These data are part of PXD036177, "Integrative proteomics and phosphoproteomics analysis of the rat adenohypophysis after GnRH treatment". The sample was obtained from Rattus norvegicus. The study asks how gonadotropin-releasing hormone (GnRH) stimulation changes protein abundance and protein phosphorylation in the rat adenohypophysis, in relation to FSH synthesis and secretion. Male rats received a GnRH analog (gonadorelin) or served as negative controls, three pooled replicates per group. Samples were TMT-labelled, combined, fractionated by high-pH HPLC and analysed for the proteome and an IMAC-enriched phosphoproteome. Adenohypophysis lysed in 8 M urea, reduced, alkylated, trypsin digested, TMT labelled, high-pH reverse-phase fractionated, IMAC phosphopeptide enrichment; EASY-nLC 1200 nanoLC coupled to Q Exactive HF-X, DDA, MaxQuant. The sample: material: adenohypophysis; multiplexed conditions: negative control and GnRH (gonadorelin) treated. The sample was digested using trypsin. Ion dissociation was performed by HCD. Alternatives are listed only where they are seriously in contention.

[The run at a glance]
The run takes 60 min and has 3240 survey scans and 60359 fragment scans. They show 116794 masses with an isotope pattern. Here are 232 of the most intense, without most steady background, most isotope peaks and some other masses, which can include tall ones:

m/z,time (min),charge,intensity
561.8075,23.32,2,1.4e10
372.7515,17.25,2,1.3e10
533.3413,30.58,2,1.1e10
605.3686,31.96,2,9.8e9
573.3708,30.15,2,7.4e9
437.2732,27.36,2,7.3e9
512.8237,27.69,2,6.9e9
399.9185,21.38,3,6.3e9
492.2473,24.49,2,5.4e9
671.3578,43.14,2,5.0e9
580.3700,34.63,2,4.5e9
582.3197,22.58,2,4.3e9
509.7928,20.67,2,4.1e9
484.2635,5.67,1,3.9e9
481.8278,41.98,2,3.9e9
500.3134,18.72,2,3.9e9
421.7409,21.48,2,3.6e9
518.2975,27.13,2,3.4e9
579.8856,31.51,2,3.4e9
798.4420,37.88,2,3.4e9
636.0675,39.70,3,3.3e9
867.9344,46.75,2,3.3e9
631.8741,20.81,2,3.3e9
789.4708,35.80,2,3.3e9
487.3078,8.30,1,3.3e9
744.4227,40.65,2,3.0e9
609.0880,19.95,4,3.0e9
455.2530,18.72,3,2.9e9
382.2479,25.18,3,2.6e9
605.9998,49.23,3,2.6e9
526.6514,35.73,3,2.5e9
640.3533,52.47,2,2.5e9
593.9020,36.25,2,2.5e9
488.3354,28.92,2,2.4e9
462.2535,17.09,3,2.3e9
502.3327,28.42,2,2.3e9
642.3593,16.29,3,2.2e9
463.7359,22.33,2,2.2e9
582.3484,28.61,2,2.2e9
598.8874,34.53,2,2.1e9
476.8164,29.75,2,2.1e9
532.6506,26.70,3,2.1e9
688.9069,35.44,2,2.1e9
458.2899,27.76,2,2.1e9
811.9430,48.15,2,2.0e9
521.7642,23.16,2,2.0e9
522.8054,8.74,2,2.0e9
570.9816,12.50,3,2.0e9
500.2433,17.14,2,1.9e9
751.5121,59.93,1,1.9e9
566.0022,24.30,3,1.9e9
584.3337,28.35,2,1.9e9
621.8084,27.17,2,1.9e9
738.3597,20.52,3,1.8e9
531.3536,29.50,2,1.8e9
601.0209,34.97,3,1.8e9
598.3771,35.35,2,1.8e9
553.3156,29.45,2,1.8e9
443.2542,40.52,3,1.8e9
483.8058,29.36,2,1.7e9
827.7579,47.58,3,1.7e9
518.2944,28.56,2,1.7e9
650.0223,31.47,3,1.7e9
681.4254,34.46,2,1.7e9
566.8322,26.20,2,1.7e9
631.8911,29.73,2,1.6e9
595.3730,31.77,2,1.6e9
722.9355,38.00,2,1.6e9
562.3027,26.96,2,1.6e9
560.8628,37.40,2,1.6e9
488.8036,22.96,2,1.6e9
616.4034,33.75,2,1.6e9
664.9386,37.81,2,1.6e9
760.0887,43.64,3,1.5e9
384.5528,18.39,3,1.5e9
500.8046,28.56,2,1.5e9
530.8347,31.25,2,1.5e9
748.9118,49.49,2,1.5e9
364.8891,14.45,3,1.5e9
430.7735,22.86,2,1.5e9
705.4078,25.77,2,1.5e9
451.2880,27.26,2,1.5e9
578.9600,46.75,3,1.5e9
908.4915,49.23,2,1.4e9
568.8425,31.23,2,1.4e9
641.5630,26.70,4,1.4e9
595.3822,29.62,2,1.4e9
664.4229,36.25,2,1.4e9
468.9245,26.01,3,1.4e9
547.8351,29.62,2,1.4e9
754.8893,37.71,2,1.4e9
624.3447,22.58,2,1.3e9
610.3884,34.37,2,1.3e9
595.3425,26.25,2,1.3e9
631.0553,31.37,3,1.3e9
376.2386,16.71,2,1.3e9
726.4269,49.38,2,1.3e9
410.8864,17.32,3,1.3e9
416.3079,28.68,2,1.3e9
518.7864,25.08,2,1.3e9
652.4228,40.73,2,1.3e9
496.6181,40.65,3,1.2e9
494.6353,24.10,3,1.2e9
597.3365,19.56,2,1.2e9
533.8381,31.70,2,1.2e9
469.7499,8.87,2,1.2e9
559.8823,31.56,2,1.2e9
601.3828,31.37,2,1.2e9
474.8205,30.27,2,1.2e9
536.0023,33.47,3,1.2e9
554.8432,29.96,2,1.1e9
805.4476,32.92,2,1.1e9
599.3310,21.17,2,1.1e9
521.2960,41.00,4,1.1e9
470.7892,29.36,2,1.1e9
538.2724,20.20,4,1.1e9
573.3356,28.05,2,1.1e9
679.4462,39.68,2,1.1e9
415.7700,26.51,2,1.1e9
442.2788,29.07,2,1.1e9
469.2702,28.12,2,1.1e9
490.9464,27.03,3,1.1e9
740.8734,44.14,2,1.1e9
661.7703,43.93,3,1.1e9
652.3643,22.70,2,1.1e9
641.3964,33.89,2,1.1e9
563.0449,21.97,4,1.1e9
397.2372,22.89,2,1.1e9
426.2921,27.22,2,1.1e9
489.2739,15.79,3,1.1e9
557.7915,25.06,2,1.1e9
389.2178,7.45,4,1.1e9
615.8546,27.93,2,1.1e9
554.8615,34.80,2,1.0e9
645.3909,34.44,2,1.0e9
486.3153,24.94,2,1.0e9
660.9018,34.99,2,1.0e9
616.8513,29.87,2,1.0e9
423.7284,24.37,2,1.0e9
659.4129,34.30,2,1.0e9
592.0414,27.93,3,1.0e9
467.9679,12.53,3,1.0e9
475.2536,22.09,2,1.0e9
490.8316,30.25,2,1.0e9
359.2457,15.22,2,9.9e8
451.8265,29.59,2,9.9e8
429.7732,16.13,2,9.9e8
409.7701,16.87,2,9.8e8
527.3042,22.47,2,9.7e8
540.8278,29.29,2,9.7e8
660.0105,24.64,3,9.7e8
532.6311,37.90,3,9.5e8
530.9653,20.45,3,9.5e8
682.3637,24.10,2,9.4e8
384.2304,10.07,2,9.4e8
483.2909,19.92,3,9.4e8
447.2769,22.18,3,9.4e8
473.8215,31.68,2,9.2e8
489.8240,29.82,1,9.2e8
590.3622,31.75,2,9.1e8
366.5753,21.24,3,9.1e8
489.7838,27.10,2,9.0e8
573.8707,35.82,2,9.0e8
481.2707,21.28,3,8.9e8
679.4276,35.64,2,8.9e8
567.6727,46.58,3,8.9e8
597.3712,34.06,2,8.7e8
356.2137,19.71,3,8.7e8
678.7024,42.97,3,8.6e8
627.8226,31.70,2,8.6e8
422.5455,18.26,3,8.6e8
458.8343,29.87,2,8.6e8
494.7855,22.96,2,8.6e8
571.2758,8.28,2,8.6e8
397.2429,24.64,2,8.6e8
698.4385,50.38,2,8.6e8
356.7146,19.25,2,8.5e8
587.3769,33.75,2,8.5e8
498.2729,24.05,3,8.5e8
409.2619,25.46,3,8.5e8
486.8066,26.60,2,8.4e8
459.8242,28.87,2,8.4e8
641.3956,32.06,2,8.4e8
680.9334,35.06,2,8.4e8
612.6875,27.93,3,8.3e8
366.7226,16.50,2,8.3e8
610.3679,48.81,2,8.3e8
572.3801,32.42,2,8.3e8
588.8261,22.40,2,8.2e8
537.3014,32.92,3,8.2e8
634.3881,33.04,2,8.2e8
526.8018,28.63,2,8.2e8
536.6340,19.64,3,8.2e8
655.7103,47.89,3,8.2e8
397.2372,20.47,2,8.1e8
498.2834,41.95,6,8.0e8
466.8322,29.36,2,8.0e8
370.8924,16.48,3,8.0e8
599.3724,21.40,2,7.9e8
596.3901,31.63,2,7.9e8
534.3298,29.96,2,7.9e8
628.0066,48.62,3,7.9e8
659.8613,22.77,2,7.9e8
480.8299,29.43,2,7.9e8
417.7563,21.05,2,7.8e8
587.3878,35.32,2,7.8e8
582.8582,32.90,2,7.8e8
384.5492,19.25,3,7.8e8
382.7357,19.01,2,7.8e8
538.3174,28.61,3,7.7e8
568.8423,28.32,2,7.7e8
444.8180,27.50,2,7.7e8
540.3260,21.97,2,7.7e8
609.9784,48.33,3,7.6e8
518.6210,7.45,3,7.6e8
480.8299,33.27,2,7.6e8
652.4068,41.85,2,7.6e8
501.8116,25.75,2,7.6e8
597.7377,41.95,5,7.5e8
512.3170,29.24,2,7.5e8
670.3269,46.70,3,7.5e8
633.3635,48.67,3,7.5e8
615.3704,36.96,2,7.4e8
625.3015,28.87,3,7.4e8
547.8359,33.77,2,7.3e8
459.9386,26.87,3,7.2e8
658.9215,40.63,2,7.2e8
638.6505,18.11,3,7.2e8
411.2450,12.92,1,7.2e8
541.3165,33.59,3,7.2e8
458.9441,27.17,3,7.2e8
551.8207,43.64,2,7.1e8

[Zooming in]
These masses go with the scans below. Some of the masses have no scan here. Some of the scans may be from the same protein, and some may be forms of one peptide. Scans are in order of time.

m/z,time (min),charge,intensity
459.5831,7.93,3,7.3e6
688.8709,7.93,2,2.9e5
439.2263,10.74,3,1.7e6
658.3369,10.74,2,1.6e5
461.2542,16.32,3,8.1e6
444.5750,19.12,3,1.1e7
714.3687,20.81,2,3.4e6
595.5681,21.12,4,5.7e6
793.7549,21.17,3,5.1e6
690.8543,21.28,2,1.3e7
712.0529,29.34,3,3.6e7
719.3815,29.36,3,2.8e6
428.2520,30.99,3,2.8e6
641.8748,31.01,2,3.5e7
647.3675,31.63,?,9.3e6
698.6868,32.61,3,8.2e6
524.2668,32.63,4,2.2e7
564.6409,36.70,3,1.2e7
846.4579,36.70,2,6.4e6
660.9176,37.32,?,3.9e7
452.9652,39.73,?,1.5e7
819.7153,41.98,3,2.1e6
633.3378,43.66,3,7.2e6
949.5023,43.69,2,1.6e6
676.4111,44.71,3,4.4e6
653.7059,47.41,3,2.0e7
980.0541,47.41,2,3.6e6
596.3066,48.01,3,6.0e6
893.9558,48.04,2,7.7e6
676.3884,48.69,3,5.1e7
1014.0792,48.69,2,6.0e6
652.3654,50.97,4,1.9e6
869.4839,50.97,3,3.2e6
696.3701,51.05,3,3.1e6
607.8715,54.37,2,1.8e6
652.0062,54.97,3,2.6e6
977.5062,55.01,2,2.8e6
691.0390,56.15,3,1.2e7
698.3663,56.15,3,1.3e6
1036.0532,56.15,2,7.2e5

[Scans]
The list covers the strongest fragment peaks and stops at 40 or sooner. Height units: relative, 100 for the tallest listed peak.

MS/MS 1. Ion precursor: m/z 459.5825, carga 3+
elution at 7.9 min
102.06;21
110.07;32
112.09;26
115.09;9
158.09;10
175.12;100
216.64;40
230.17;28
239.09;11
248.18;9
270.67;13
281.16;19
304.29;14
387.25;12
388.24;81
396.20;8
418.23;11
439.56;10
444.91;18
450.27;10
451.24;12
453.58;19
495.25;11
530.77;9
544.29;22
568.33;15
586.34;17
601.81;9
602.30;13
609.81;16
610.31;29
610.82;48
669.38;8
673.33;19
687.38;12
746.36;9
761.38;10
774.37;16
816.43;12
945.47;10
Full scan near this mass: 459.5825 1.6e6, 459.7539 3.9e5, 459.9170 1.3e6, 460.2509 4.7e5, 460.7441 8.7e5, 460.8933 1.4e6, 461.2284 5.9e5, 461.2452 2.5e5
Interpretation: [+229.1629]-SAPTTEETRR
Match confidence: 0.99
Other possibilities: none
Protein: Serpin family F member 2 (Serpinf2, A0A8I6AQI7)
Annotation: {"175.12": "y1", "216.64": "y3++", "281.16": "y4++", "396.20": "y6++", "495.25": "y8++", "530.77": "y9++", "388.24": "b2", "586.34": "b4", "687.38": "b5", "816.43": "b6", "945.47": "b7", "601.81": "b9++", "158.09": "y1-NH3", "544.29": "y4-NH3", "774.37": "y6-NH3", "568.33": "b4-H2O", "669.38": "b5-H2O", "453.58": "parent-H2O+++", "102.06": "Imm-E", "112.09": "Imm-R-NH3", "230.17": "cleaved tag"}

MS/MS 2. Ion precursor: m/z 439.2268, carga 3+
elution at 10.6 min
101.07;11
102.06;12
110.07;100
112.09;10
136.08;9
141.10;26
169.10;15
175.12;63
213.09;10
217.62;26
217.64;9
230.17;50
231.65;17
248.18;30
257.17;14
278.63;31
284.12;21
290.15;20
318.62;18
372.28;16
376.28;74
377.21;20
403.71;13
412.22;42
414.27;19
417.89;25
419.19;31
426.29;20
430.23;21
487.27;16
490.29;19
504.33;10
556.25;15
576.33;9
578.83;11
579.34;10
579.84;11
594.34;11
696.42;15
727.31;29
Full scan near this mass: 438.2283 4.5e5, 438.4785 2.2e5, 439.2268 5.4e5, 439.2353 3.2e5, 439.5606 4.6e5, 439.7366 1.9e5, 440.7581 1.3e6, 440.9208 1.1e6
Interpretation: [+229.1629]-M[+15.9949]IVGNHEDR
Match confidence: 0.99
Other possibilities: none
Protein: 1-acylglycerol-3-phosphate O-acyltransferase 6 (Lysophosphatidic acid acyltransferase, zeta) (Gpat4, Q0ZFS7)
Annotation: {"175.12": "y1", "290.15": "y2", "419.19": "y3", "556.25": "y4", "278.63": "y4++", "727.31": "y6", "377.21": "b1", "490.29": "b2", "426.29": "b2-CH4SO", "696.42": "b5-CH4SO", "417.89": "parent-CH4SO+++", "102.06": "Imm-E", "110.07": "Imm-H", "112.09": "Imm-R-NH3", "230.17": "cleaved tag"}

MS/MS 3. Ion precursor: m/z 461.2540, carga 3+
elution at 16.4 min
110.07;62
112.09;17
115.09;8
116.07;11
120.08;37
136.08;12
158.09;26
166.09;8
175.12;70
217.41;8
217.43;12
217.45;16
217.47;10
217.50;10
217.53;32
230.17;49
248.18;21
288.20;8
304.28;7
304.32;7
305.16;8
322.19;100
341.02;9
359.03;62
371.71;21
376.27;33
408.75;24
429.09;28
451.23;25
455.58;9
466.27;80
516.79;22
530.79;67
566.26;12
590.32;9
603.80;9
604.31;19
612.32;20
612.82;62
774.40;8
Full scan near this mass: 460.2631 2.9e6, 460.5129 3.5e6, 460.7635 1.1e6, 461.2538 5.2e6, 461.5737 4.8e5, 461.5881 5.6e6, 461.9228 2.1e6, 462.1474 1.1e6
Interpretation: [+229.1629]-NK[+229.1629]DDEFR
Match confidence: 0.95
Other possibilities: none
Protein: GDP-Man:Man(3)GlcNAc(2)-PP-Dol alpha-1,2-mannosyltransferase (Alg11, A6IW88)
Annotation: {"175.12": "y1", "322.19": "y2", "451.23": "y3", "566.26": "y4", "408.75": "b3++", "466.27": "b4++", "530.79": "b5++", "158.09": "y1-NH3", "305.16": "y2-NH3", "455.58": "parent-NH3+++", "112.09": "Imm-R-NH3", "120.08": "Imm-F", "230.17": "cleaved tag"}

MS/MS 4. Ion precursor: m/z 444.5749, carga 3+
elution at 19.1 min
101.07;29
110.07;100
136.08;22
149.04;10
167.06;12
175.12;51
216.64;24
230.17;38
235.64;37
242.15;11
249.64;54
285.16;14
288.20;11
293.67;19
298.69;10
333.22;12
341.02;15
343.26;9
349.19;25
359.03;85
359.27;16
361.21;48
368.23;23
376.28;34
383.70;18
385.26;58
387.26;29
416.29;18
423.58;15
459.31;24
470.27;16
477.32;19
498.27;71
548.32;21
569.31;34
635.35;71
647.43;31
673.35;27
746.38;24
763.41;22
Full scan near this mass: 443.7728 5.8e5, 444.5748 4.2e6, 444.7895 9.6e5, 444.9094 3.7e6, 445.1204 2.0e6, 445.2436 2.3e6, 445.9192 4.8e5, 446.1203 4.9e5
Interpretation: [+229.1629]-MHAQSYPLR
Match confidence: 0.99
Other possibilities: none
Protein: Serpin family F member 2 (Serpinf2, A0A8I6AQI7)
Annotation: {"175.12": "y1", "288.20": "y2", "385.26": "y3", "548.32": "y4", "635.35": "y5", "763.41": "y6", "361.21": "b1", "498.27": "b2", "249.64": "b2++", "569.31": "b3", "285.16": "b3++", "349.19": "b4++", "368.23": "y3-NH3", "746.38": "y6-NH3", "383.70": "b5-H2O++", "333.22": "a1", "470.27": "a2", "101.07": "Imm-Q", "110.07": "Imm-H", "136.08": "Imm-Y", "230.17": "cleaved tag"}

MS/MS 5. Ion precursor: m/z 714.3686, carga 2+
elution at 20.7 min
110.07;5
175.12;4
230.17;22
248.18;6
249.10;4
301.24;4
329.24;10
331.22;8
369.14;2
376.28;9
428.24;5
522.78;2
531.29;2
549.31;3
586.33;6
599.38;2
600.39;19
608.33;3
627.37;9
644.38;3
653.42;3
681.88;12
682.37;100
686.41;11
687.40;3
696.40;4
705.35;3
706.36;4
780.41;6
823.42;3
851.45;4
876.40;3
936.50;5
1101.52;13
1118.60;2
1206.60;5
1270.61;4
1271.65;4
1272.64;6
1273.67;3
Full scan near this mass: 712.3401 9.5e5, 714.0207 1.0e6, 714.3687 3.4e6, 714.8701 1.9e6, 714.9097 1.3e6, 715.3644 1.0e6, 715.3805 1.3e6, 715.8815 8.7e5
Interpretation: [+229.1629]-M[+15.9949]DLGEC[+57.0215]TK[+229.1629]
Match confidence: 0.90
Other possibilities: none
Protein: LUC7-like (Luc7l1, G3V9R0)
Annotation: {"376.28": "y1", "823.42": "y5", "936.50": "y6", "428.24": "b2-CH4SO", "682.37": "parent-CH4SO++", "705.35": "parent-H2O++", "230.17": "cleaved tag"}

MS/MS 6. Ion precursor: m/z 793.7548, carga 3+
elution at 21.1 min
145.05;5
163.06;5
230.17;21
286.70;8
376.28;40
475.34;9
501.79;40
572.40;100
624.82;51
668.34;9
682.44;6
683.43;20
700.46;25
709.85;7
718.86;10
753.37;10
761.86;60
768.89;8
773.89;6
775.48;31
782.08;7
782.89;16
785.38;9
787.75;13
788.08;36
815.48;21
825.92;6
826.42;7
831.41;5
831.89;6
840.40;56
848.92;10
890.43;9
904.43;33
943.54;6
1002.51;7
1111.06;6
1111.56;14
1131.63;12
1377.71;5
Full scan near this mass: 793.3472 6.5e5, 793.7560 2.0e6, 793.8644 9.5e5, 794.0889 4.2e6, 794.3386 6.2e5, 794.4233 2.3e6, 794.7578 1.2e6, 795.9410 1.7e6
Interpretation: [+229.1629]-EK[+229.1629]GNDMDSTQDQPVK[+229.1629]
Match confidence: 0.98
Other possibilities: none
Protein: Glycylpeptide N-tetradecanoyltransferase 1 (Nmt1, Q8K1Q0)
Annotation: {"376.28": "y1", "475.34": "y2", "572.40": "y3", "286.70": "y3++", "700.46": "y4", "815.48": "y5", "943.54": "y6", "1131.63": "y8", "501.79": "b5++", "624.82": "b7++", "668.34": "b8++", "718.86": "b9++", "782.89": "b10++", "840.40": "b11++", "904.43": "b12++", "683.43": "y4-NH3", "709.85": "b9-H2O++", "773.89": "b10-H2O++", "831.41": "b11-H2O++", "831.89": "b11-NH3++", "787.75": "parent-H2O+++", "788.08": "parent-NH3+++", "230.17": "cleaved tag"}

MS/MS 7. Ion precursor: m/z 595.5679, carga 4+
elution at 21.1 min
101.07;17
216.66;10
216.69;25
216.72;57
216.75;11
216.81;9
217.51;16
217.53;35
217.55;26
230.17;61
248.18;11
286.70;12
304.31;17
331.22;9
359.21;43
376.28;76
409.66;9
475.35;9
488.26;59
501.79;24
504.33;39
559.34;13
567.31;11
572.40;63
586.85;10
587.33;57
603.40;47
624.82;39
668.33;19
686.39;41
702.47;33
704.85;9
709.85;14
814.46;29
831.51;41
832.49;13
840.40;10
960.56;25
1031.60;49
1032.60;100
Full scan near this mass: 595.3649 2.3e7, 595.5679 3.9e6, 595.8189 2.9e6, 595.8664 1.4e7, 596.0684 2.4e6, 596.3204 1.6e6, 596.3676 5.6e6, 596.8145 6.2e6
Same neutral mass as scan 6, in a different charge state and at about the same time. Shared peaks include scan 6's b5++, b7++, b8++, b11++, y1, y2, y3 and y3++.
Interpretation: [+229.1629]-EK[+229.1629]GNDMDSTQDQPVK[+229.1629]
Match confidence: 0.99
Other possibilities: none
Protein: Glycylpeptide N-tetradecanoyltransferase 1 (Nmt1, Q8K1Q0)
Annotation: {"376.28": "y1", "475.35": "y2", "572.40": "y3", "286.70": "y3++", "359.21": "b1", "501.79": "b5++", "567.31": "b6++", "624.82": "b7++", "668.33": "b8++", "840.40": "b11++", "709.85": "b9-H2O++", "331.22": "a1", "101.07": "Imm-Q", "230.17": "cleaved tag"}

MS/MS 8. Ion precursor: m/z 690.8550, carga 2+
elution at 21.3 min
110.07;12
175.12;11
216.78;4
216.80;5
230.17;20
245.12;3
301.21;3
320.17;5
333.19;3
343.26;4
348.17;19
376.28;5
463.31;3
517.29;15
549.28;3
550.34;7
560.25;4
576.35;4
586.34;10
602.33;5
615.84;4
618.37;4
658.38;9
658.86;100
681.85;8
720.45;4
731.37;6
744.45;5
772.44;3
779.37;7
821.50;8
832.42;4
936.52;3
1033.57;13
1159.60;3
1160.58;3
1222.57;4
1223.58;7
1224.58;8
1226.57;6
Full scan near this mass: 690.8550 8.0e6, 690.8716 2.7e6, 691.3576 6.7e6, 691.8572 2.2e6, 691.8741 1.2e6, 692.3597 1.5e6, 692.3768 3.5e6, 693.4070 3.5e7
Interpretation: [+229.1629]-LQDSVM[+15.9949]EASR
Match confidence: 0.90
Other possibilities: none
Protein: RAD21 homolog (S. pombe) (Rad21, A0A8I6ANZ0)
Annotation: {"175.12": "y1", "333.19": "y3", "343.26": "b1", "586.34": "b3", "772.44": "b5", "245.12": "y2-NH3", "731.37": "y7-CH4SO", "744.45": "a5", "658.86": "parent-CH4SO++", "681.85": "parent-H2O++", "230.17": "cleaved tag"}

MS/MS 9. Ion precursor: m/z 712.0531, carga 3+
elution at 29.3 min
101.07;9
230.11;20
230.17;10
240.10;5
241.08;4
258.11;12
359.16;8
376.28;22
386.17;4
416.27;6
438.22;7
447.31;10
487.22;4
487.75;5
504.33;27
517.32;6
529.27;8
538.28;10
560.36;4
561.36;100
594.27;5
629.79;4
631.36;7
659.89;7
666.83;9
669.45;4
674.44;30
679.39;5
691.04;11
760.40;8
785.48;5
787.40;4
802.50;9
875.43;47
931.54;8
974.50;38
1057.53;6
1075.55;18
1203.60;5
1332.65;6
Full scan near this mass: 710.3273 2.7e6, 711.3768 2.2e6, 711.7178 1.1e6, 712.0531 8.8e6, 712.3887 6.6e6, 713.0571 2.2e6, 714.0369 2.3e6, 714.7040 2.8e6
Interpretation: [+229.1629]-SVTNEDVTQEQLGGAK[+229.1629]
Match confidence: 0.99
Other possibilities: none
Protein: Propionyl-CoA carboxylase beta chain, mitochondrial (Pccb, P07633)
Annotation: {"376.28": "y1", "447.31": "y2", "504.33": "y3", "561.36": "y4", "674.44": "y5", "802.50": "y6", "931.54": "y7", "416.27": "b2", "517.32": "b3", "631.36": "b4", "760.40": "b5", "875.43": "b6", "974.50": "b7", "1075.55": "b8", "1203.60": "b9", "1332.65": "b10", "785.48": "y6-NH3", "1057.53": "b8-H2O", "230.11": "internal TQ", "240.10": "internal QE-H2O", "258.11": "internal QE", "359.16": "internal TQE", "386.17": "internal QEQ", "487.22": "internal TQEQ", "101.07": "Imm-Q", "230.17": "cleaved tag"}

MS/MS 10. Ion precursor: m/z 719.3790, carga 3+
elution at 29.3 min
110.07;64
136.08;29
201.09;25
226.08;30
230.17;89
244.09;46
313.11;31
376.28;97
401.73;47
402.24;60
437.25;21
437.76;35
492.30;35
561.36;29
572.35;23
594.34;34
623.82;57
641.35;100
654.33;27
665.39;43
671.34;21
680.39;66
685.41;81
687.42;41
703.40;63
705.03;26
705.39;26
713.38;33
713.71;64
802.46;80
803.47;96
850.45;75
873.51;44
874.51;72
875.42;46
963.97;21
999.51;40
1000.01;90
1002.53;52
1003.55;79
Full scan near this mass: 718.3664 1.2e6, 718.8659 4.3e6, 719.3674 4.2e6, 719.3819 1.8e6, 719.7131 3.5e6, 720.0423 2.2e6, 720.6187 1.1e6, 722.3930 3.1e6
Interpretation: no confident match

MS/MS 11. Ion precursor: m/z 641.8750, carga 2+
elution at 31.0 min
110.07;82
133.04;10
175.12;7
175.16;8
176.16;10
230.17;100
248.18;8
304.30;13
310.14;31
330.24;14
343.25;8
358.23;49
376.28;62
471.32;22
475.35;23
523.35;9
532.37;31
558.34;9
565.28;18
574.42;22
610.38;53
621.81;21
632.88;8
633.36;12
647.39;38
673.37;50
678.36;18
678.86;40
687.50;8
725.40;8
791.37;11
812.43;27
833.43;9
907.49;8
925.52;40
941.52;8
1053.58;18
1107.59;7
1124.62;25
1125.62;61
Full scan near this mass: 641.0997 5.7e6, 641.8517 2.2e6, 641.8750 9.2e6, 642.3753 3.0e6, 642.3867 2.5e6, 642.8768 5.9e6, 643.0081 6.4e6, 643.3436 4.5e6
Interpretation: [+229.1629]-QLSDSFK[+229.1629]
Match confidence: 0.99
Other possibilities: none
Protein: FACT complex subunit SSRP1 (Ssrp1, Q04931)
Annotation: {"376.28": "y1", "523.35": "y2", "610.38": "y3", "725.40": "y4", "812.43": "y5", "925.52": "y6", "358.23": "b1", "471.32": "b2", "558.34": "b3", "673.37": "b4", "330.24": "a1", "632.88": "parent-H2O++", "633.36": "parent-NH3++", "230.17": "cleaved tag"}

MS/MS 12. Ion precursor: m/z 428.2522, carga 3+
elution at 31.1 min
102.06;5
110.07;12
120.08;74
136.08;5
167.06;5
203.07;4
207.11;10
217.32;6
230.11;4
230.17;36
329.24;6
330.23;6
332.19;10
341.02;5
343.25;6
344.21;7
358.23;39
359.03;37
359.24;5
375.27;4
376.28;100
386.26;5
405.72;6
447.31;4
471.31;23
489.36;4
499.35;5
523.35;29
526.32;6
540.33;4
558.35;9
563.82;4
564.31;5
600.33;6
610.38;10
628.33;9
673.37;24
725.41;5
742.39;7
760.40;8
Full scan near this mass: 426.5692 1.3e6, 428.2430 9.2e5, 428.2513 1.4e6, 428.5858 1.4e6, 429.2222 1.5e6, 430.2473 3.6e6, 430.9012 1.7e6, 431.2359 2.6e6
Same neutral mass as scan 11, in a different charge state and at about the same time. Recurring here: that scan's b1, b2, b3, b4, y1, y2, y3 and y4.
Interpretation: [+229.1629]-QLSDSFK[+229.1629]
Match confidence: 0.99
Other possibilities: none
Protein: FACT complex subunit SSRP1 (Ssrp1, Q04931)
Annotation: {"376.28": "y1", "523.35": "y2", "610.38": "y3", "725.41": "y4", "358.23": "b1", "471.31": "b2", "558.35": "b3", "673.37": "b4", "760.40": "b5", "540.33": "b3-H2O", "742.39": "b5-H2O", "330.23": "a1", "203.07": "internal SD", "120.08": "Imm-F", "230.17": "cleaved tag"}

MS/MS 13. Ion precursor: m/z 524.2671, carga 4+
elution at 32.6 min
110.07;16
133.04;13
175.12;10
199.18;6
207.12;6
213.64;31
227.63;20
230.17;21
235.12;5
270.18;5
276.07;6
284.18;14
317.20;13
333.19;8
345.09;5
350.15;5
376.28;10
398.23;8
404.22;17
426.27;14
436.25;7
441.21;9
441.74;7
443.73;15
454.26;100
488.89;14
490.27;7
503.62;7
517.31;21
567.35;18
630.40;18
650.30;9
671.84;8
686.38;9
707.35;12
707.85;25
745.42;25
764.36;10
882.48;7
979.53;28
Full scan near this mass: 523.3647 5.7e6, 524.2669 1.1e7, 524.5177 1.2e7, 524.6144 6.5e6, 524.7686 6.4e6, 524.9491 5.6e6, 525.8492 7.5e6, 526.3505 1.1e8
Interpretation: [+229.1629]-SHLLDC[+57.0215]C[+57.0215]PHDILAGTR
Match confidence: 0.99
Other possibilities: none
Protein: LUC7-like (Luc7l1, G3V9R0)
Annotation: {"175.12": "y1", "333.19": "y3", "404.22": "y4", "517.31": "y5", "630.40": "y6", "745.42": "y7", "882.48": "y8", "441.74": "y8++", "979.53": "y9", "490.27": "y9++", "650.30": "y11++", "764.36": "y13++", "317.20": "b1", "454.26": "b2", "227.63": "b2++", "567.35": "b3", "284.18": "b3++", "398.23": "b5++", "488.89": "b10+++", "436.25": "b2-H2O", "426.27": "a2", "207.12": "internal PH-CO", "235.12": "internal PH", "276.07": "internal DC[+57.0215]", "350.15": "internal PHD", "110.07": "Imm-H", "133.04": "Imm-C(cam)", "230.17": "cleaved tag"}

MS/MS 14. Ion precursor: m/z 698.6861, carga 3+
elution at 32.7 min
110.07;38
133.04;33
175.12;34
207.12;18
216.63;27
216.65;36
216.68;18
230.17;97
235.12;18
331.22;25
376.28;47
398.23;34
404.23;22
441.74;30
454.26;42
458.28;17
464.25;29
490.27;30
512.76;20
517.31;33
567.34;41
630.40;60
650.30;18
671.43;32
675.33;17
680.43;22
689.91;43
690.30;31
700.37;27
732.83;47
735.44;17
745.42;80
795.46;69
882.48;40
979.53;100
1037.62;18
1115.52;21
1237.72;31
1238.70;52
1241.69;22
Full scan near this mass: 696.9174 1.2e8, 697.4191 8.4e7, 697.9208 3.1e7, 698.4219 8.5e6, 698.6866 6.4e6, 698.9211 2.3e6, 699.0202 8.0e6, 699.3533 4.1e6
The same neutral mass as scan 13, in a different charge state and at about the same time. Recurring here: that scan's y5, y6, y7, y8, y8++, y9, y9++ and y11++.
Interpretation: [+229.1629]-SHLLDC[+57.0215]C[+57.0215]PHDILAGTR
Match confidence: 0.99
Other possibilities: none
Protein: LUC7-like (Luc7l1, G3V9R0)
Annotation: {"175.12": "y1", "404.23": "y4", "517.31": "y5", "630.40": "y6", "745.42": "y7", "882.48": "y8", "441.74": "y8++", "979.53": "y9", "490.27": "y9++", "650.30": "y11++", "454.26": "b2", "567.34": "b3", "680.43": "b4", "795.46": "b5", "398.23": "b5++", "1115.52": "b7", "732.83": "b10++", "207.12": "internal PH-CO", "235.12": "internal PH", "110.07": "Imm-H", "133.04": "Imm-C(cam)", "230.17": "cleaved tag"}

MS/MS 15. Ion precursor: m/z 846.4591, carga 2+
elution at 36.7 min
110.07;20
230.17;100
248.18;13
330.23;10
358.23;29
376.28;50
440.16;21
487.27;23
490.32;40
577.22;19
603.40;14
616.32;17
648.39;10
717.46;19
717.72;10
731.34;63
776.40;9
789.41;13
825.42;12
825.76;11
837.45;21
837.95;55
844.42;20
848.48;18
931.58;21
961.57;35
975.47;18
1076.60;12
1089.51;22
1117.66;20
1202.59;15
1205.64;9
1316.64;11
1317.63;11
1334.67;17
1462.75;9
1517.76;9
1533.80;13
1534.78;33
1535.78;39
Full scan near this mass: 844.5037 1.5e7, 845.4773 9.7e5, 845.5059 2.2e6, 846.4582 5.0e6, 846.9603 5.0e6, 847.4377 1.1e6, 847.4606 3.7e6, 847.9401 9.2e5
Interpretation: [+229.1629]-QEEDLMNINK[+229.1629]
Match confidence: 0.99
Other possibilities: none
Protein: Serpin family F member 2 (Serpinf2, A0A8I6AQI7)
Annotation: {"376.28": "y1", "490.32": "y2", "603.40": "y3", "848.48": "y5", "961.57": "y6", "1076.60": "y7", "1205.64": "y8", "358.23": "b1", "487.27": "b2", "616.32": "b3", "731.34": "b4", "844.42": "b5", "975.47": "b6", "1089.51": "b7", "1202.59": "b8", "1316.64": "b9", "330.23": "a1", "837.45": "parent-H2O++", "837.95": "parent-NH3++", "230.17": "cleaved tag"}

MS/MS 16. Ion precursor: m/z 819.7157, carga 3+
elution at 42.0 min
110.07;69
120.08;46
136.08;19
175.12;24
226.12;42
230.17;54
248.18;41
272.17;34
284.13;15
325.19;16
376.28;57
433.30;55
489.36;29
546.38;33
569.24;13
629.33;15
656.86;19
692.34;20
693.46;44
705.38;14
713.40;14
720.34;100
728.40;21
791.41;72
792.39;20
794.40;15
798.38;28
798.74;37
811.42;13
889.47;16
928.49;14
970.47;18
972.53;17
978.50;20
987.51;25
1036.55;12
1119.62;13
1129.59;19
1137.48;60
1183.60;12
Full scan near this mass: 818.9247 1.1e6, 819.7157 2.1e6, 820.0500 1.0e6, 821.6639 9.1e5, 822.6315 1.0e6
Interpretation: [+229.1629]-DQM[+15.9949]VVAFFHPYC[+57.0215]NAGGGGER
Match confidence: 0.90
Other possibilities: none
Protein: GDP-Man:Man(3)GlcNAc(2)-PP-Dol alpha-1,2-mannosyltransferase (Alg11, A6IW88)
Annotation: {"175.12": "y1", "1137.48": "y11", "569.24": "y11++", "889.47": "b6", "1036.55": "b7", "1183.60": "b8", "972.53": "b7-CH4SO", "798.38": "parent-CH4SO+++", "110.07": "Imm-H", "120.08": "Imm-F", "136.08": "Imm-Y", "230.17": "cleaved tag"}

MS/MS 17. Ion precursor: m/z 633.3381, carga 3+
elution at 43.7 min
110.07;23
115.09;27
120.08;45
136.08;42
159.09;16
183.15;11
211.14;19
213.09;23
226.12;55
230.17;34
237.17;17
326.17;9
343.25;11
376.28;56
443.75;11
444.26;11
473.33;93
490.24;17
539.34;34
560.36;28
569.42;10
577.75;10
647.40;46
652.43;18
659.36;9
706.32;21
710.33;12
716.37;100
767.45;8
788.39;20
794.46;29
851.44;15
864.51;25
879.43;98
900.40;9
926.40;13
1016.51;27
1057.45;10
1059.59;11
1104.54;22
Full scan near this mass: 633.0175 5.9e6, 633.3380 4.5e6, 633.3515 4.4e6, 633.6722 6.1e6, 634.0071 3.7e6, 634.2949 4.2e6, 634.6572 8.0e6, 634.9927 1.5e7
Interpretation: [+229.1629]-LEEDYPQFSSPK[+229.1629]
Match confidence: 0.99
Other possibilities: none
Protein: Serpin family F member 2 (Serpinf2, A0A8I6AQI7)
Annotation: {"376.28": "y1", "473.33": "y2", "237.17": "y2++", "560.36": "y3", "647.40": "y4", "794.46": "y5", "343.25": "b1", "716.37": "b4", "879.43": "b5", "1104.54": "b7", "851.44": "a5", "226.12": "internal PQ", "120.08": "Imm-F", "136.08": "Imm-Y", "230.17": "cleaved tag"}

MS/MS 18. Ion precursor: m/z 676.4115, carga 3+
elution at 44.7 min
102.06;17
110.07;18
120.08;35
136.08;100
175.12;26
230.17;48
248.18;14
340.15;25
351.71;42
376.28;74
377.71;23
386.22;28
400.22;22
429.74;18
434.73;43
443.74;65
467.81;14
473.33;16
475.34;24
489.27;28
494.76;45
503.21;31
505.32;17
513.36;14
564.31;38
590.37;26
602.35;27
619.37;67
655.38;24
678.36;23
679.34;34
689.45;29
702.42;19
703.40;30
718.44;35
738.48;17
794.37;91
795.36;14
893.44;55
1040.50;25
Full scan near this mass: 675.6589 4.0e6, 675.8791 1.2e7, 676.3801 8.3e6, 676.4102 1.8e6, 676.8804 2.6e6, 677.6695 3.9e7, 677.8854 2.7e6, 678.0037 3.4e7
Interpretation: [+229.1629]-K[+229.1629]FLSPYDLTQK[+229.1629]
Match confidence: 0.90
Other possibilities: none
Protein: Large ribosomal subunit protein uL16m (Mrpl16, Q5M818)
Annotation: {"376.28": "y1", "467.81": "b4++", "655.38": "b7++", "703.40": "b8-NH3++", "120.08": "Imm-F", "136.08": "Imm-Y", "230.17": "cleaved tag"}

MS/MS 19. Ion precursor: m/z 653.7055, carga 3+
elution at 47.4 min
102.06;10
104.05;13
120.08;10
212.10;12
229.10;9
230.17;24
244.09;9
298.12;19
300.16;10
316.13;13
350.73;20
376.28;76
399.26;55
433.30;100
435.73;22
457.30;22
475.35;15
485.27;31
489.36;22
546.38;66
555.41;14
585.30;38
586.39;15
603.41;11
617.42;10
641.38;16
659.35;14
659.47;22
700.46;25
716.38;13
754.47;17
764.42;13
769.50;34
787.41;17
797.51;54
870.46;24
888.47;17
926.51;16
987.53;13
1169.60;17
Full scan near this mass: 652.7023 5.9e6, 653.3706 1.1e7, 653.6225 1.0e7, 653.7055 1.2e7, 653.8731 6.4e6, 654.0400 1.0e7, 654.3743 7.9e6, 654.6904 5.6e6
Interpretation: [+229.1629]-NLPSLGDNEMLIGK[+229.1629]
Match confidence: 0.99
Other possibilities: none
Protein: Solute carrier family 7, member 14 (Slc7a14, D3ZSU3)
Annotation: {"376.28": "y1", "433.30": "y2", "546.38": "y3", "659.47": "y4", "457.30": "b2", "641.38": "b4", "754.47": "b5", "926.51": "b7", "1169.60": "b9", "102.06": "Imm-E", "104.05": "Imm-M", "230.17": "cleaved tag"}
Probably co-isolated: [+229.1629]-GTEAAGATVVEAVPMSLPPQVK[+229.1629], 4+, precursor 653.37. Ions: y2 475.35, y3 603.41, b5 659.35, y4 700.46, b6 716.38, b7 787.41, y5 797.51, b8 888.47, b9 987.53

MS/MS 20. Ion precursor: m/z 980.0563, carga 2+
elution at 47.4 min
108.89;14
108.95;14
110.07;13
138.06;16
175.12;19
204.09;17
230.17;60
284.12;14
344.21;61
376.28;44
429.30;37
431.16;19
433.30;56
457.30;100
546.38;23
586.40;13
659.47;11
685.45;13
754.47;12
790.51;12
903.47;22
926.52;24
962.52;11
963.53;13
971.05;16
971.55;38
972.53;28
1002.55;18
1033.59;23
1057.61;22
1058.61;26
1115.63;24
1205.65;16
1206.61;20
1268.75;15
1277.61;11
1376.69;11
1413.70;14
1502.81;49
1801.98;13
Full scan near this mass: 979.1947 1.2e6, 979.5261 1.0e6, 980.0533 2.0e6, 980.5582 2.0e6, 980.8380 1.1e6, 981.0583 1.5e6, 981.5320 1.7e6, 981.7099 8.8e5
Same neutral mass as scan 19, at another charge and at about the same time. Shared peaks include that scan's b2, b5, b7, y1, y2, y3 and y4.
Interpretation: [+229.1629]-NLPSLGDNEMLIGK[+229.1629]
Match confidence: 0.99
Other possibilities: none
Protein: Solute carrier family 7, member 14 (Slc7a14, D3ZSU3)
Annotation: {"376.28": "y1", "433.30": "y2", "546.38": "y3", "659.47": "y4", "790.51": "y5", "1033.59": "y7", "1205.65": "y9", "1502.81": "y12", "344.21": "b1", "457.30": "b2", "754.47": "b5", "926.52": "b7", "429.30": "a2", "971.05": "parent-H2O++", "971.55": "parent-NH3++", "230.17": "cleaved tag"}

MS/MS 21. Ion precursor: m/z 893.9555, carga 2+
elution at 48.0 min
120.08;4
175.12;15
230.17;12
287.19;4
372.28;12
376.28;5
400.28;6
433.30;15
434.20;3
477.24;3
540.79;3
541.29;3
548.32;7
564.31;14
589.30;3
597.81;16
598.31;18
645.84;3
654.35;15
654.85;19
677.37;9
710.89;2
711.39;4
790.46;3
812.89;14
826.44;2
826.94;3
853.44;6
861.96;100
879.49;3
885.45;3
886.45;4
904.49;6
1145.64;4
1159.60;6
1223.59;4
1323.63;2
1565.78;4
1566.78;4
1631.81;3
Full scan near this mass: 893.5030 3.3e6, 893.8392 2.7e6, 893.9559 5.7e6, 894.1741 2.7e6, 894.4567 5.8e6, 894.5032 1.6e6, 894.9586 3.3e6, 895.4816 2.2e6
Interpretation: [+229.1629]-GIM[+15.9949]NSFVNDIFER
Match confidence: 0.90
Other possibilities: none
Protein: Histone H2B type 1 (Q00715)
Annotation: {"175.12": "y1", "564.31": "y4", "287.19": "b1", "400.28": "b2", "1223.59": "b9", "434.20": "y3-NH3", "1323.63": "y11-CH4SO", "1159.60": "b9-CH4SO", "372.28": "a2", "861.96": "parent-CH4SO++", "120.08": "Imm-F", "230.17": "cleaved tag"}

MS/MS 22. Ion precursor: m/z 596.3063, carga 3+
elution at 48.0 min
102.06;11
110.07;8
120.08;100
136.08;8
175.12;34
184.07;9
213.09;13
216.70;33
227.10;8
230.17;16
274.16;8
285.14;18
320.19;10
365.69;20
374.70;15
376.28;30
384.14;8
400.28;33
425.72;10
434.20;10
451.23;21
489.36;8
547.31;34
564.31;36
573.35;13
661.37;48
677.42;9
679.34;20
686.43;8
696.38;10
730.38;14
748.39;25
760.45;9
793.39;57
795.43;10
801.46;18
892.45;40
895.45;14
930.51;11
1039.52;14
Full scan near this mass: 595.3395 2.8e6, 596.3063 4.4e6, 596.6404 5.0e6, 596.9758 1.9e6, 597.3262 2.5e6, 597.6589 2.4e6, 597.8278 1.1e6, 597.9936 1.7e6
Same neutral mass as scan 21, at another charge and at about the same time. Shared peaks include scan 21's b2, y1 and y4.
Interpretation: [+229.1629]-GIM[+15.9949]NSFVNDIFER
Match confidence: 0.99
Other possibilities: none
Protein: Histone H2B type 1 (Q00715)
Annotation: {"175.12": "y1", "451.23": "y3", "564.31": "y4", "679.34": "y5", "793.39": "y6", "892.45": "y7", "1039.52": "y8", "400.28": "b2", "547.31": "b3", "748.39": "b5", "895.45": "b6", "434.20": "y3-NH3", "730.38": "b5-H2O", "102.06": "Imm-E", "120.08": "Imm-F", "230.17": "cleaved tag"}

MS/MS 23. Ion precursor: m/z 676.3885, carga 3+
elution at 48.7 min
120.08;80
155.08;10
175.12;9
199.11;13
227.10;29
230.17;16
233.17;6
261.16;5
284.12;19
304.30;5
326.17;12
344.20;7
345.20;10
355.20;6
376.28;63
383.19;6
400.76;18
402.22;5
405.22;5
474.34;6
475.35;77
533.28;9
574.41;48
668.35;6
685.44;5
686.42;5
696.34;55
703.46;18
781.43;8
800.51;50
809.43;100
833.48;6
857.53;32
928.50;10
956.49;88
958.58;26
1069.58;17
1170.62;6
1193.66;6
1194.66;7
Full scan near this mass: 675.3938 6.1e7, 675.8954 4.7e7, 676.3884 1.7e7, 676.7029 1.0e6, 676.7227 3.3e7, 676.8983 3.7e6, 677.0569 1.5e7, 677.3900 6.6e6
Interpretation: [+229.1629]-DTSYLFITGPEVVK[+229.1629]
Match confidence: 0.99
Other possibilities: none
Protein: a variant or close relative of Propionyl-CoA carboxylase beta chain, mitochondrial (Pccb, P07633)
Annotation: {"376.28": "y1", "475.35": "y2", "574.41": "y3", "703.46": "y4", "800.51": "y5", "400.76": "y5++", "857.53": "y6", "958.58": "y7", "345.20": "b1", "533.28": "b3", "696.34": "b4", "809.43": "b5", "956.49": "b6", "1069.58": "b7", "1170.62": "b8", "668.35": "a4", "781.43": "a5", "928.50": "a6", "155.08": "internal GP", "199.11": "internal PE-CO", "227.10": "internal PE", "233.17": "internal LF-CO", "261.16": "internal LF", "284.12": "internal GPE", "326.17": "internal PEV", "383.19": "internal GPEV", "120.08": "Imm-F", "230.17": "cleaved tag"}

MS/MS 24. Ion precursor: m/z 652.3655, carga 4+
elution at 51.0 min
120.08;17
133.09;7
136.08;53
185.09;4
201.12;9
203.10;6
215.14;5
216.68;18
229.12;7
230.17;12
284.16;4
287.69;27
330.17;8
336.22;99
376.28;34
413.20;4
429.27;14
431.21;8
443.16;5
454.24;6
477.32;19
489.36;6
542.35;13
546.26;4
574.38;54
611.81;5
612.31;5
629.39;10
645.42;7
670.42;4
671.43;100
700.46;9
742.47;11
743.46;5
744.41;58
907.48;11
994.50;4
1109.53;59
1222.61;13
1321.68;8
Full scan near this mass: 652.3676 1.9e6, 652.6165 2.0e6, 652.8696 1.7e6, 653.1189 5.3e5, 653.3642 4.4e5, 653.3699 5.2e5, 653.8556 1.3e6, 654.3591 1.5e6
Interpretation: [+229.1629]-AQLSDYSDIVTTLDLAPPTK[+229.1629]
Match confidence: 0.99
Other possibilities: none
Protein: RAD21 homolog (S. pombe) (Rad21, A0A8I6ANZ0)
Annotation: {"376.28": "y1", "477.32": "y2", "574.38": "y3", "287.69": "y3++", "671.43": "y4", "336.22": "y4++", "742.47": "y5", "429.27": "b2", "542.35": "b3", "629.39": "b4", "744.41": "b5", "907.48": "b6", "994.50": "b7", "1109.53": "b8", "1222.61": "b9", "1321.68": "b10", "185.09": "internal TT-H2O", "201.12": "internal LS", "203.10": "internal TT", "215.14": "internal TL", "229.12": "internal DI", "330.17": "internal TLD", "431.21": "internal TTLD", "136.08": "Imm-Y", "230.17": "cleaved tag"}

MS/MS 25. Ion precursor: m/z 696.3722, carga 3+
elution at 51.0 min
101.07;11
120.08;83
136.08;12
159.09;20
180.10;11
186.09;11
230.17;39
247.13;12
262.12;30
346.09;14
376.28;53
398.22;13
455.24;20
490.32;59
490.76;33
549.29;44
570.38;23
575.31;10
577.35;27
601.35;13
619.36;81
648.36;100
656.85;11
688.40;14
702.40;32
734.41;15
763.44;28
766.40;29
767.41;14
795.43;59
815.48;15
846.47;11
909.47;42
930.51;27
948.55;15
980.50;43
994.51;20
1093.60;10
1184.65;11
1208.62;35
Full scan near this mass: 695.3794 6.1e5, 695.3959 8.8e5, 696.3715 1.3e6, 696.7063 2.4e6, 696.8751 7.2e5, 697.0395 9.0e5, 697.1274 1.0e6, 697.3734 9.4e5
Interpretation: [+229.1629]-GFDVFNALDLM[+15.9949]ENK[+229.1629]
Match confidence: 0.99
Other possibilities: none
Protein: Glycylpeptide N-tetradecanoyltransferase 1 (Nmt1, Q8K1Q0)
Annotation: {"376.28": "y1", "490.32": "y2", "619.36": "y3", "766.40": "y4", "994.51": "y6", "549.29": "b3", "648.36": "b4", "795.43": "b5", "909.47": "b6", "980.50": "b7", "1093.60": "b8", "1208.62": "b9", "601.35": "y3-H2O", "702.40": "y4-CH4SO", "815.48": "y5-CH4SO", "930.51": "y6-CH4SO", "186.09": "internal NA", "262.12": "internal FN", "120.08": "Imm-F", "230.17": "cleaved tag"}

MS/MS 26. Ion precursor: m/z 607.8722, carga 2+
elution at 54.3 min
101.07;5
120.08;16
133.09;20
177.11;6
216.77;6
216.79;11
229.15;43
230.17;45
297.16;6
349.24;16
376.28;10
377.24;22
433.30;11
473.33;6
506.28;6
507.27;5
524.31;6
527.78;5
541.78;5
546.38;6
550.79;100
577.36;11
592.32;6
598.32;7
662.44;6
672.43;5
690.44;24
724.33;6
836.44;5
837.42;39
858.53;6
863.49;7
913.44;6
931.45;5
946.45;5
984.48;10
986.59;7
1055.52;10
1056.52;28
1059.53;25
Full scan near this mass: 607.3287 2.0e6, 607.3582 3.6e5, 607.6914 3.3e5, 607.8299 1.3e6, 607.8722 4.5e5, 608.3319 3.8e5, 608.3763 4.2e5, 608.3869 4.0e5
Interpretation: [+229.1629]-LFSLPAQPL
Match confidence: 0.90
Other possibilities: none
Protein: RAD21 homolog (S. pombe) (Rad21, A0A8I6ANZ0)
Annotation: {"229.15": "y2", "577.36": "b3", "690.44": "b4", "858.53": "b6", "986.59": "b7", "672.43": "b4-H2O", "662.44": "a4", "101.07": "Imm-Q", "120.08": "Imm-F", "230.17": "cleaved tag"}

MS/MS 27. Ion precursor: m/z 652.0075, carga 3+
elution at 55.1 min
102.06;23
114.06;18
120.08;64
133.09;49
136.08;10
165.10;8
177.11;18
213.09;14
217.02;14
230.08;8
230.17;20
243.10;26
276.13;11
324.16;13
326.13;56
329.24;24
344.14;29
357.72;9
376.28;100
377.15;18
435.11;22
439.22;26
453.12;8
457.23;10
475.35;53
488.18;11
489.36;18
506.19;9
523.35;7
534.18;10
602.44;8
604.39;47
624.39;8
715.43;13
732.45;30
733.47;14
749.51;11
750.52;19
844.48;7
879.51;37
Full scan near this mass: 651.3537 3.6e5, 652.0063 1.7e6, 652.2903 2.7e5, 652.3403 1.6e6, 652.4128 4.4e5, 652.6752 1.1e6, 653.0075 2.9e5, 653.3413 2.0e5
Interpretation: [+42.0106]-AETLEFNDIFQEVK[+229.1629]
Match confidence: 0.99
Other possibilities: none
Protein: FACT complex subunit SSRP1 (Ssrp1, Q04931)
Annotation: {"376.28": "y1", "475.35": "y2", "604.39": "y3", "732.45": "y4", "879.51": "y5", "114.06": "b1", "243.10": "b2", "344.14": "b3", "457.23": "b4", "357.72": "y4-H2O++", "326.13": "b3-H2O", "439.22": "b4-H2O", "230.08": "internal ND", "276.13": "internal FQ", "377.15": "internal FND", "506.19": "internal EFND", "102.06": "Imm-E", "120.08": "Imm-F", "230.17": "cleaved tag"}

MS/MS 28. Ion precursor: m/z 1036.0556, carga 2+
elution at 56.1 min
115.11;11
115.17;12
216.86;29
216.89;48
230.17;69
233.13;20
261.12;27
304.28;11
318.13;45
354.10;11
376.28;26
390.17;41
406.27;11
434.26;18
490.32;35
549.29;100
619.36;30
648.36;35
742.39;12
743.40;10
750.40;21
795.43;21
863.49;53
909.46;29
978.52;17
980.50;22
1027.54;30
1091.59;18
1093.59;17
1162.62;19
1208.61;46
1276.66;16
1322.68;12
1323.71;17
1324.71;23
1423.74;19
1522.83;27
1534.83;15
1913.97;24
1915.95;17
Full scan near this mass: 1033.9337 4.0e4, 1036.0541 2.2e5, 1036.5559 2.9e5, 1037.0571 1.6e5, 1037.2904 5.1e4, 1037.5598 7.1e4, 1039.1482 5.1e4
Relative to scan 25, the neutral mass is about 16.00 Da lighter. The peaks in common include scan 25's b5, b6, b7, b8, b9, y1, y2 and y3. Shifted by that mass: that scan's y4 to 750.40, y6 to 978.52.
Interpretation: [+229.1629]-GFDVFNALDLMENK[+229.1629]
Match confidence: 0.99
Other possibilities: none
Protein: Glycylpeptide N-tetradecanoyltransferase 1 (Nmt1, Q8K1Q0)
Annotation: {"376.28": "y1", "490.32": "y2", "619.36": "y3", "750.40": "y4", "863.49": "y5", "978.52": "y6", "1091.59": "y7", "1162.62": "y8", "1276.66": "y9", "1423.74": "y10", "1522.83": "y11", "434.26": "b2", "549.29": "b3", "648.36": "b4", "795.43": "b5", "909.46": "b6", "980.50": "b7", "1093.59": "b8", "1208.61": "b9", "406.27": "a2", "1027.54": "parent-NH3++", "230.17": "cleaved tag"}

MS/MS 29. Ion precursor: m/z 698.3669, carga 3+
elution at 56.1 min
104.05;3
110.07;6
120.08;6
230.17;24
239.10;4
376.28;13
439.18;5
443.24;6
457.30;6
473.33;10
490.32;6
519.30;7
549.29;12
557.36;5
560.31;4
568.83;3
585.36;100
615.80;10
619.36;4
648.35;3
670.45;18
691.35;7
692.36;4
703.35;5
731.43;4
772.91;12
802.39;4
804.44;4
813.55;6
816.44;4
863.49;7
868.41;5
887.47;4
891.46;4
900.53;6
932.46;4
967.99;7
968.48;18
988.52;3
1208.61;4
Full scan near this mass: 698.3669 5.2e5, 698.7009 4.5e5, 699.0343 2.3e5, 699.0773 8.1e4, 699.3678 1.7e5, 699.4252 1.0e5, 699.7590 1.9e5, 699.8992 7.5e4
Interpretation: [+229.1629]-GFDVFNALDLMENK[+229.1629] + a sodium ion in place of a proton (+21.982 Da) (site open)
Match confidence: 0.40
Other possibilities: none
Protein: Glycylpeptide N-tetradecanoyltransferase 1 (Nmt1, Q8K1Q0), if the peptide is right
Annotation: {"376.28": "y1", "490.32": "y2", "619.36": "y3", "863.49": "y5", "772.91": "y11++", "549.29": "b3", "648.35": "b4", "891.46": "b6-H2O", "692.36": "parent-H2O+++", "104.05": "Imm-M", "120.08": "Imm-F", "230.17": "cleaved tag"}

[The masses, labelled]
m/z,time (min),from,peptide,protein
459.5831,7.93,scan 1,[+229.1629]-SAPTTEETRR,Serpinf2
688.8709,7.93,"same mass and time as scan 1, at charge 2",[+229.1629]-SAPTTEETRR,Serpinf2
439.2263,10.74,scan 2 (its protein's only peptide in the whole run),[+229.1629]-M[+15.9949]IVGNHEDR,Gpat4 (rests on one peptide)
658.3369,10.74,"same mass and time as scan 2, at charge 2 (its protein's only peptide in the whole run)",[+229.1629]-M[+15.9949]IVGNHEDR,Gpat4 (rests on one peptide)
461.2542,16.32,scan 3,[+229.1629]-NK[+229.1629]DDEFR,Alg11
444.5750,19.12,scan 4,[+229.1629]-MHAQSYPLR,Serpinf2
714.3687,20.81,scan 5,[+229.1629]-M[+15.9949]DLGEC[+57.0215]TK[+229.1629],Luc7l1
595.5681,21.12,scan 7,[+229.1629]-EK[+229.1629]GNDMDSTQDQPVK[+229.1629],Nmt1
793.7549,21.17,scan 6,[+229.1629]-EK[+229.1629]GNDMDSTQDQPVK[+229.1629],Nmt1
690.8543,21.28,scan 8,[+229.1629]-LQDSVM[+15.9949]EASR,Rad21
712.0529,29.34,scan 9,[+229.1629]-SVTNEDVTQEQLGGAK[+229.1629],Pccb
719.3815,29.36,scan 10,unknown,-
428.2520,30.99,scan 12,[+229.1629]-QLSDSFK[+229.1629],Ssrp1
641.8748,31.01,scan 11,[+229.1629]-QLSDSFK[+229.1629],Ssrp1
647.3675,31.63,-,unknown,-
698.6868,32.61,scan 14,[+229.1629]-SHLLDC[+57.0215]C[+57.0215]PHDILAGTR,Luc7l1
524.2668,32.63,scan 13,[+229.1629]-SHLLDC[+57.0215]C[+57.0215]PHDILAGTR,Luc7l1
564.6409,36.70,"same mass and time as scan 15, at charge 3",[+229.1629]-QEEDLMNINK[+229.1629],Serpinf2
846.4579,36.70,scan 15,[+229.1629]-QEEDLMNINK[+229.1629],Serpinf2
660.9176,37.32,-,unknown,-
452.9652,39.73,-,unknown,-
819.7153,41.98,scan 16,[+229.1629]-DQM[+15.9949]VVAFFHPYC[+57.0215]NAGGGGER,Alg11
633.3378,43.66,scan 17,[+229.1629]-LEEDYPQFSSPK[+229.1629],Serpinf2
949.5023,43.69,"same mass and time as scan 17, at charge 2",[+229.1629]-LEEDYPQFSSPK[+229.1629],Serpinf2
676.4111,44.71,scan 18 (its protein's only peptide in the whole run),[+229.1629]-K[+229.1629]FLSPYDLTQK[+229.1629],Mrpl16 (rests on one peptide)
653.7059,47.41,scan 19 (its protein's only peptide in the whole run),[+229.1629]-NLPSLGDNEMLIGK[+229.1629],Slc7a14 (rests on one peptide)
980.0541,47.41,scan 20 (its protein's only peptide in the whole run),[+229.1629]-NLPSLGDNEMLIGK[+229.1629],Slc7a14 (rests on one peptide)
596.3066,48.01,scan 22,[+229.1629]-GIM[+15.9949]NSFVNDIFER,Histone H2B type 1 (Q00715)
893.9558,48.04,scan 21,[+229.1629]-GIM[+15.9949]NSFVNDIFER,Histone H2B type 1 (Q00715)
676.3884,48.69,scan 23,[+229.1629]-DTSYLFITGPEVVK[+229.1629],a variant or close relative of Pccb
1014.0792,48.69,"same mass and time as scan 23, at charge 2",[+229.1629]-DTSYLFITGPEVVK[+229.1629],a variant or close relative of Pccb
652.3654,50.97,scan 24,[+229.1629]-AQLSDYSDIVTTLDLAPPTK[+229.1629],Rad21
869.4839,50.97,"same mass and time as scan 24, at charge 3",[+229.1629]-AQLSDYSDIVTTLDLAPPTK[+229.1629],Rad21
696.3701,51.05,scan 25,[+229.1629]-GFDVFNALDLM[+15.9949]ENK[+229.1629],Nmt1
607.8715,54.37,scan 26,[+229.1629]-LFSLPAQPL,Rad21
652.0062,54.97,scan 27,[+42.0106]-AETLEFNDIFQEVK[+229.1629],Ssrp1
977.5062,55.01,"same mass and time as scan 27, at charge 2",[+42.0106]-AETLEFNDIFQEVK[+229.1629],Ssrp1
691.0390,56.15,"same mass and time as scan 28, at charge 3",[+229.1629]-GFDVFNALDLMENK[+229.1629],Nmt1
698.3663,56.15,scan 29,[+229.1629]-GFDVFNALDLMENK[+229.1629] + a sodium ion in place of a proton (+21.982 Da) (site open) (only a guess),"Nmt1, if the peptide is right"
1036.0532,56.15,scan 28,[+229.1629]-GFDVFNALDLMENK[+229.1629],Nmt1

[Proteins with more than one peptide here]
- Scans 1, 4, 15 and 17: 4 peptides of Serpin family F member 2 (Serpinf2, A0A8I6AQI7). These scans cover residues 142-151, 267-276, 338-346 and 550-561 of its 561 residues.
- Scans 3 and 16: 2 peptides of GDP-Man:Man(3)GlcNAc(2)-PP-Dol alpha-1,2-mannosyltransferase (Alg11, A6IW88). These scans cover residues 61-80 and 347-353 of its 492 residues.
- Scans 5, 13 and 14: 2 peptides of LUC7-like (Luc7l1, G3V9R0). These scans cover residues 38-61 of its 373 residues.
- Scans 6, 7, 25 and 28: 2 peptides of Glycylpeptide N-tetradecanoyltransferase 1 (Nmt1, Q8K1Q0). These scans cover residues 66-80 and 446-459 of its 496 residues. Scan 29 may belong here too.
- Scans 8, 24 and 26: 3 peptides of RAD21 homolog (S. pombe) (Rad21, A0A8I6ANZ0). These scans cover residues 339-358, 372-380 and 455-464 of its 635 residues.
- Scans 9 and 23: 2 peptides of Propionyl-CoA carboxylase beta chain, mitochondrial (Pccb, P07633) or of its close relatives.
- Scans 11, 12 and 27: 2 peptides of FACT complex subunit SSRP1 (Ssrp1, Q04931). These scans cover residues 2-15 and 655-661 of its 709 residues.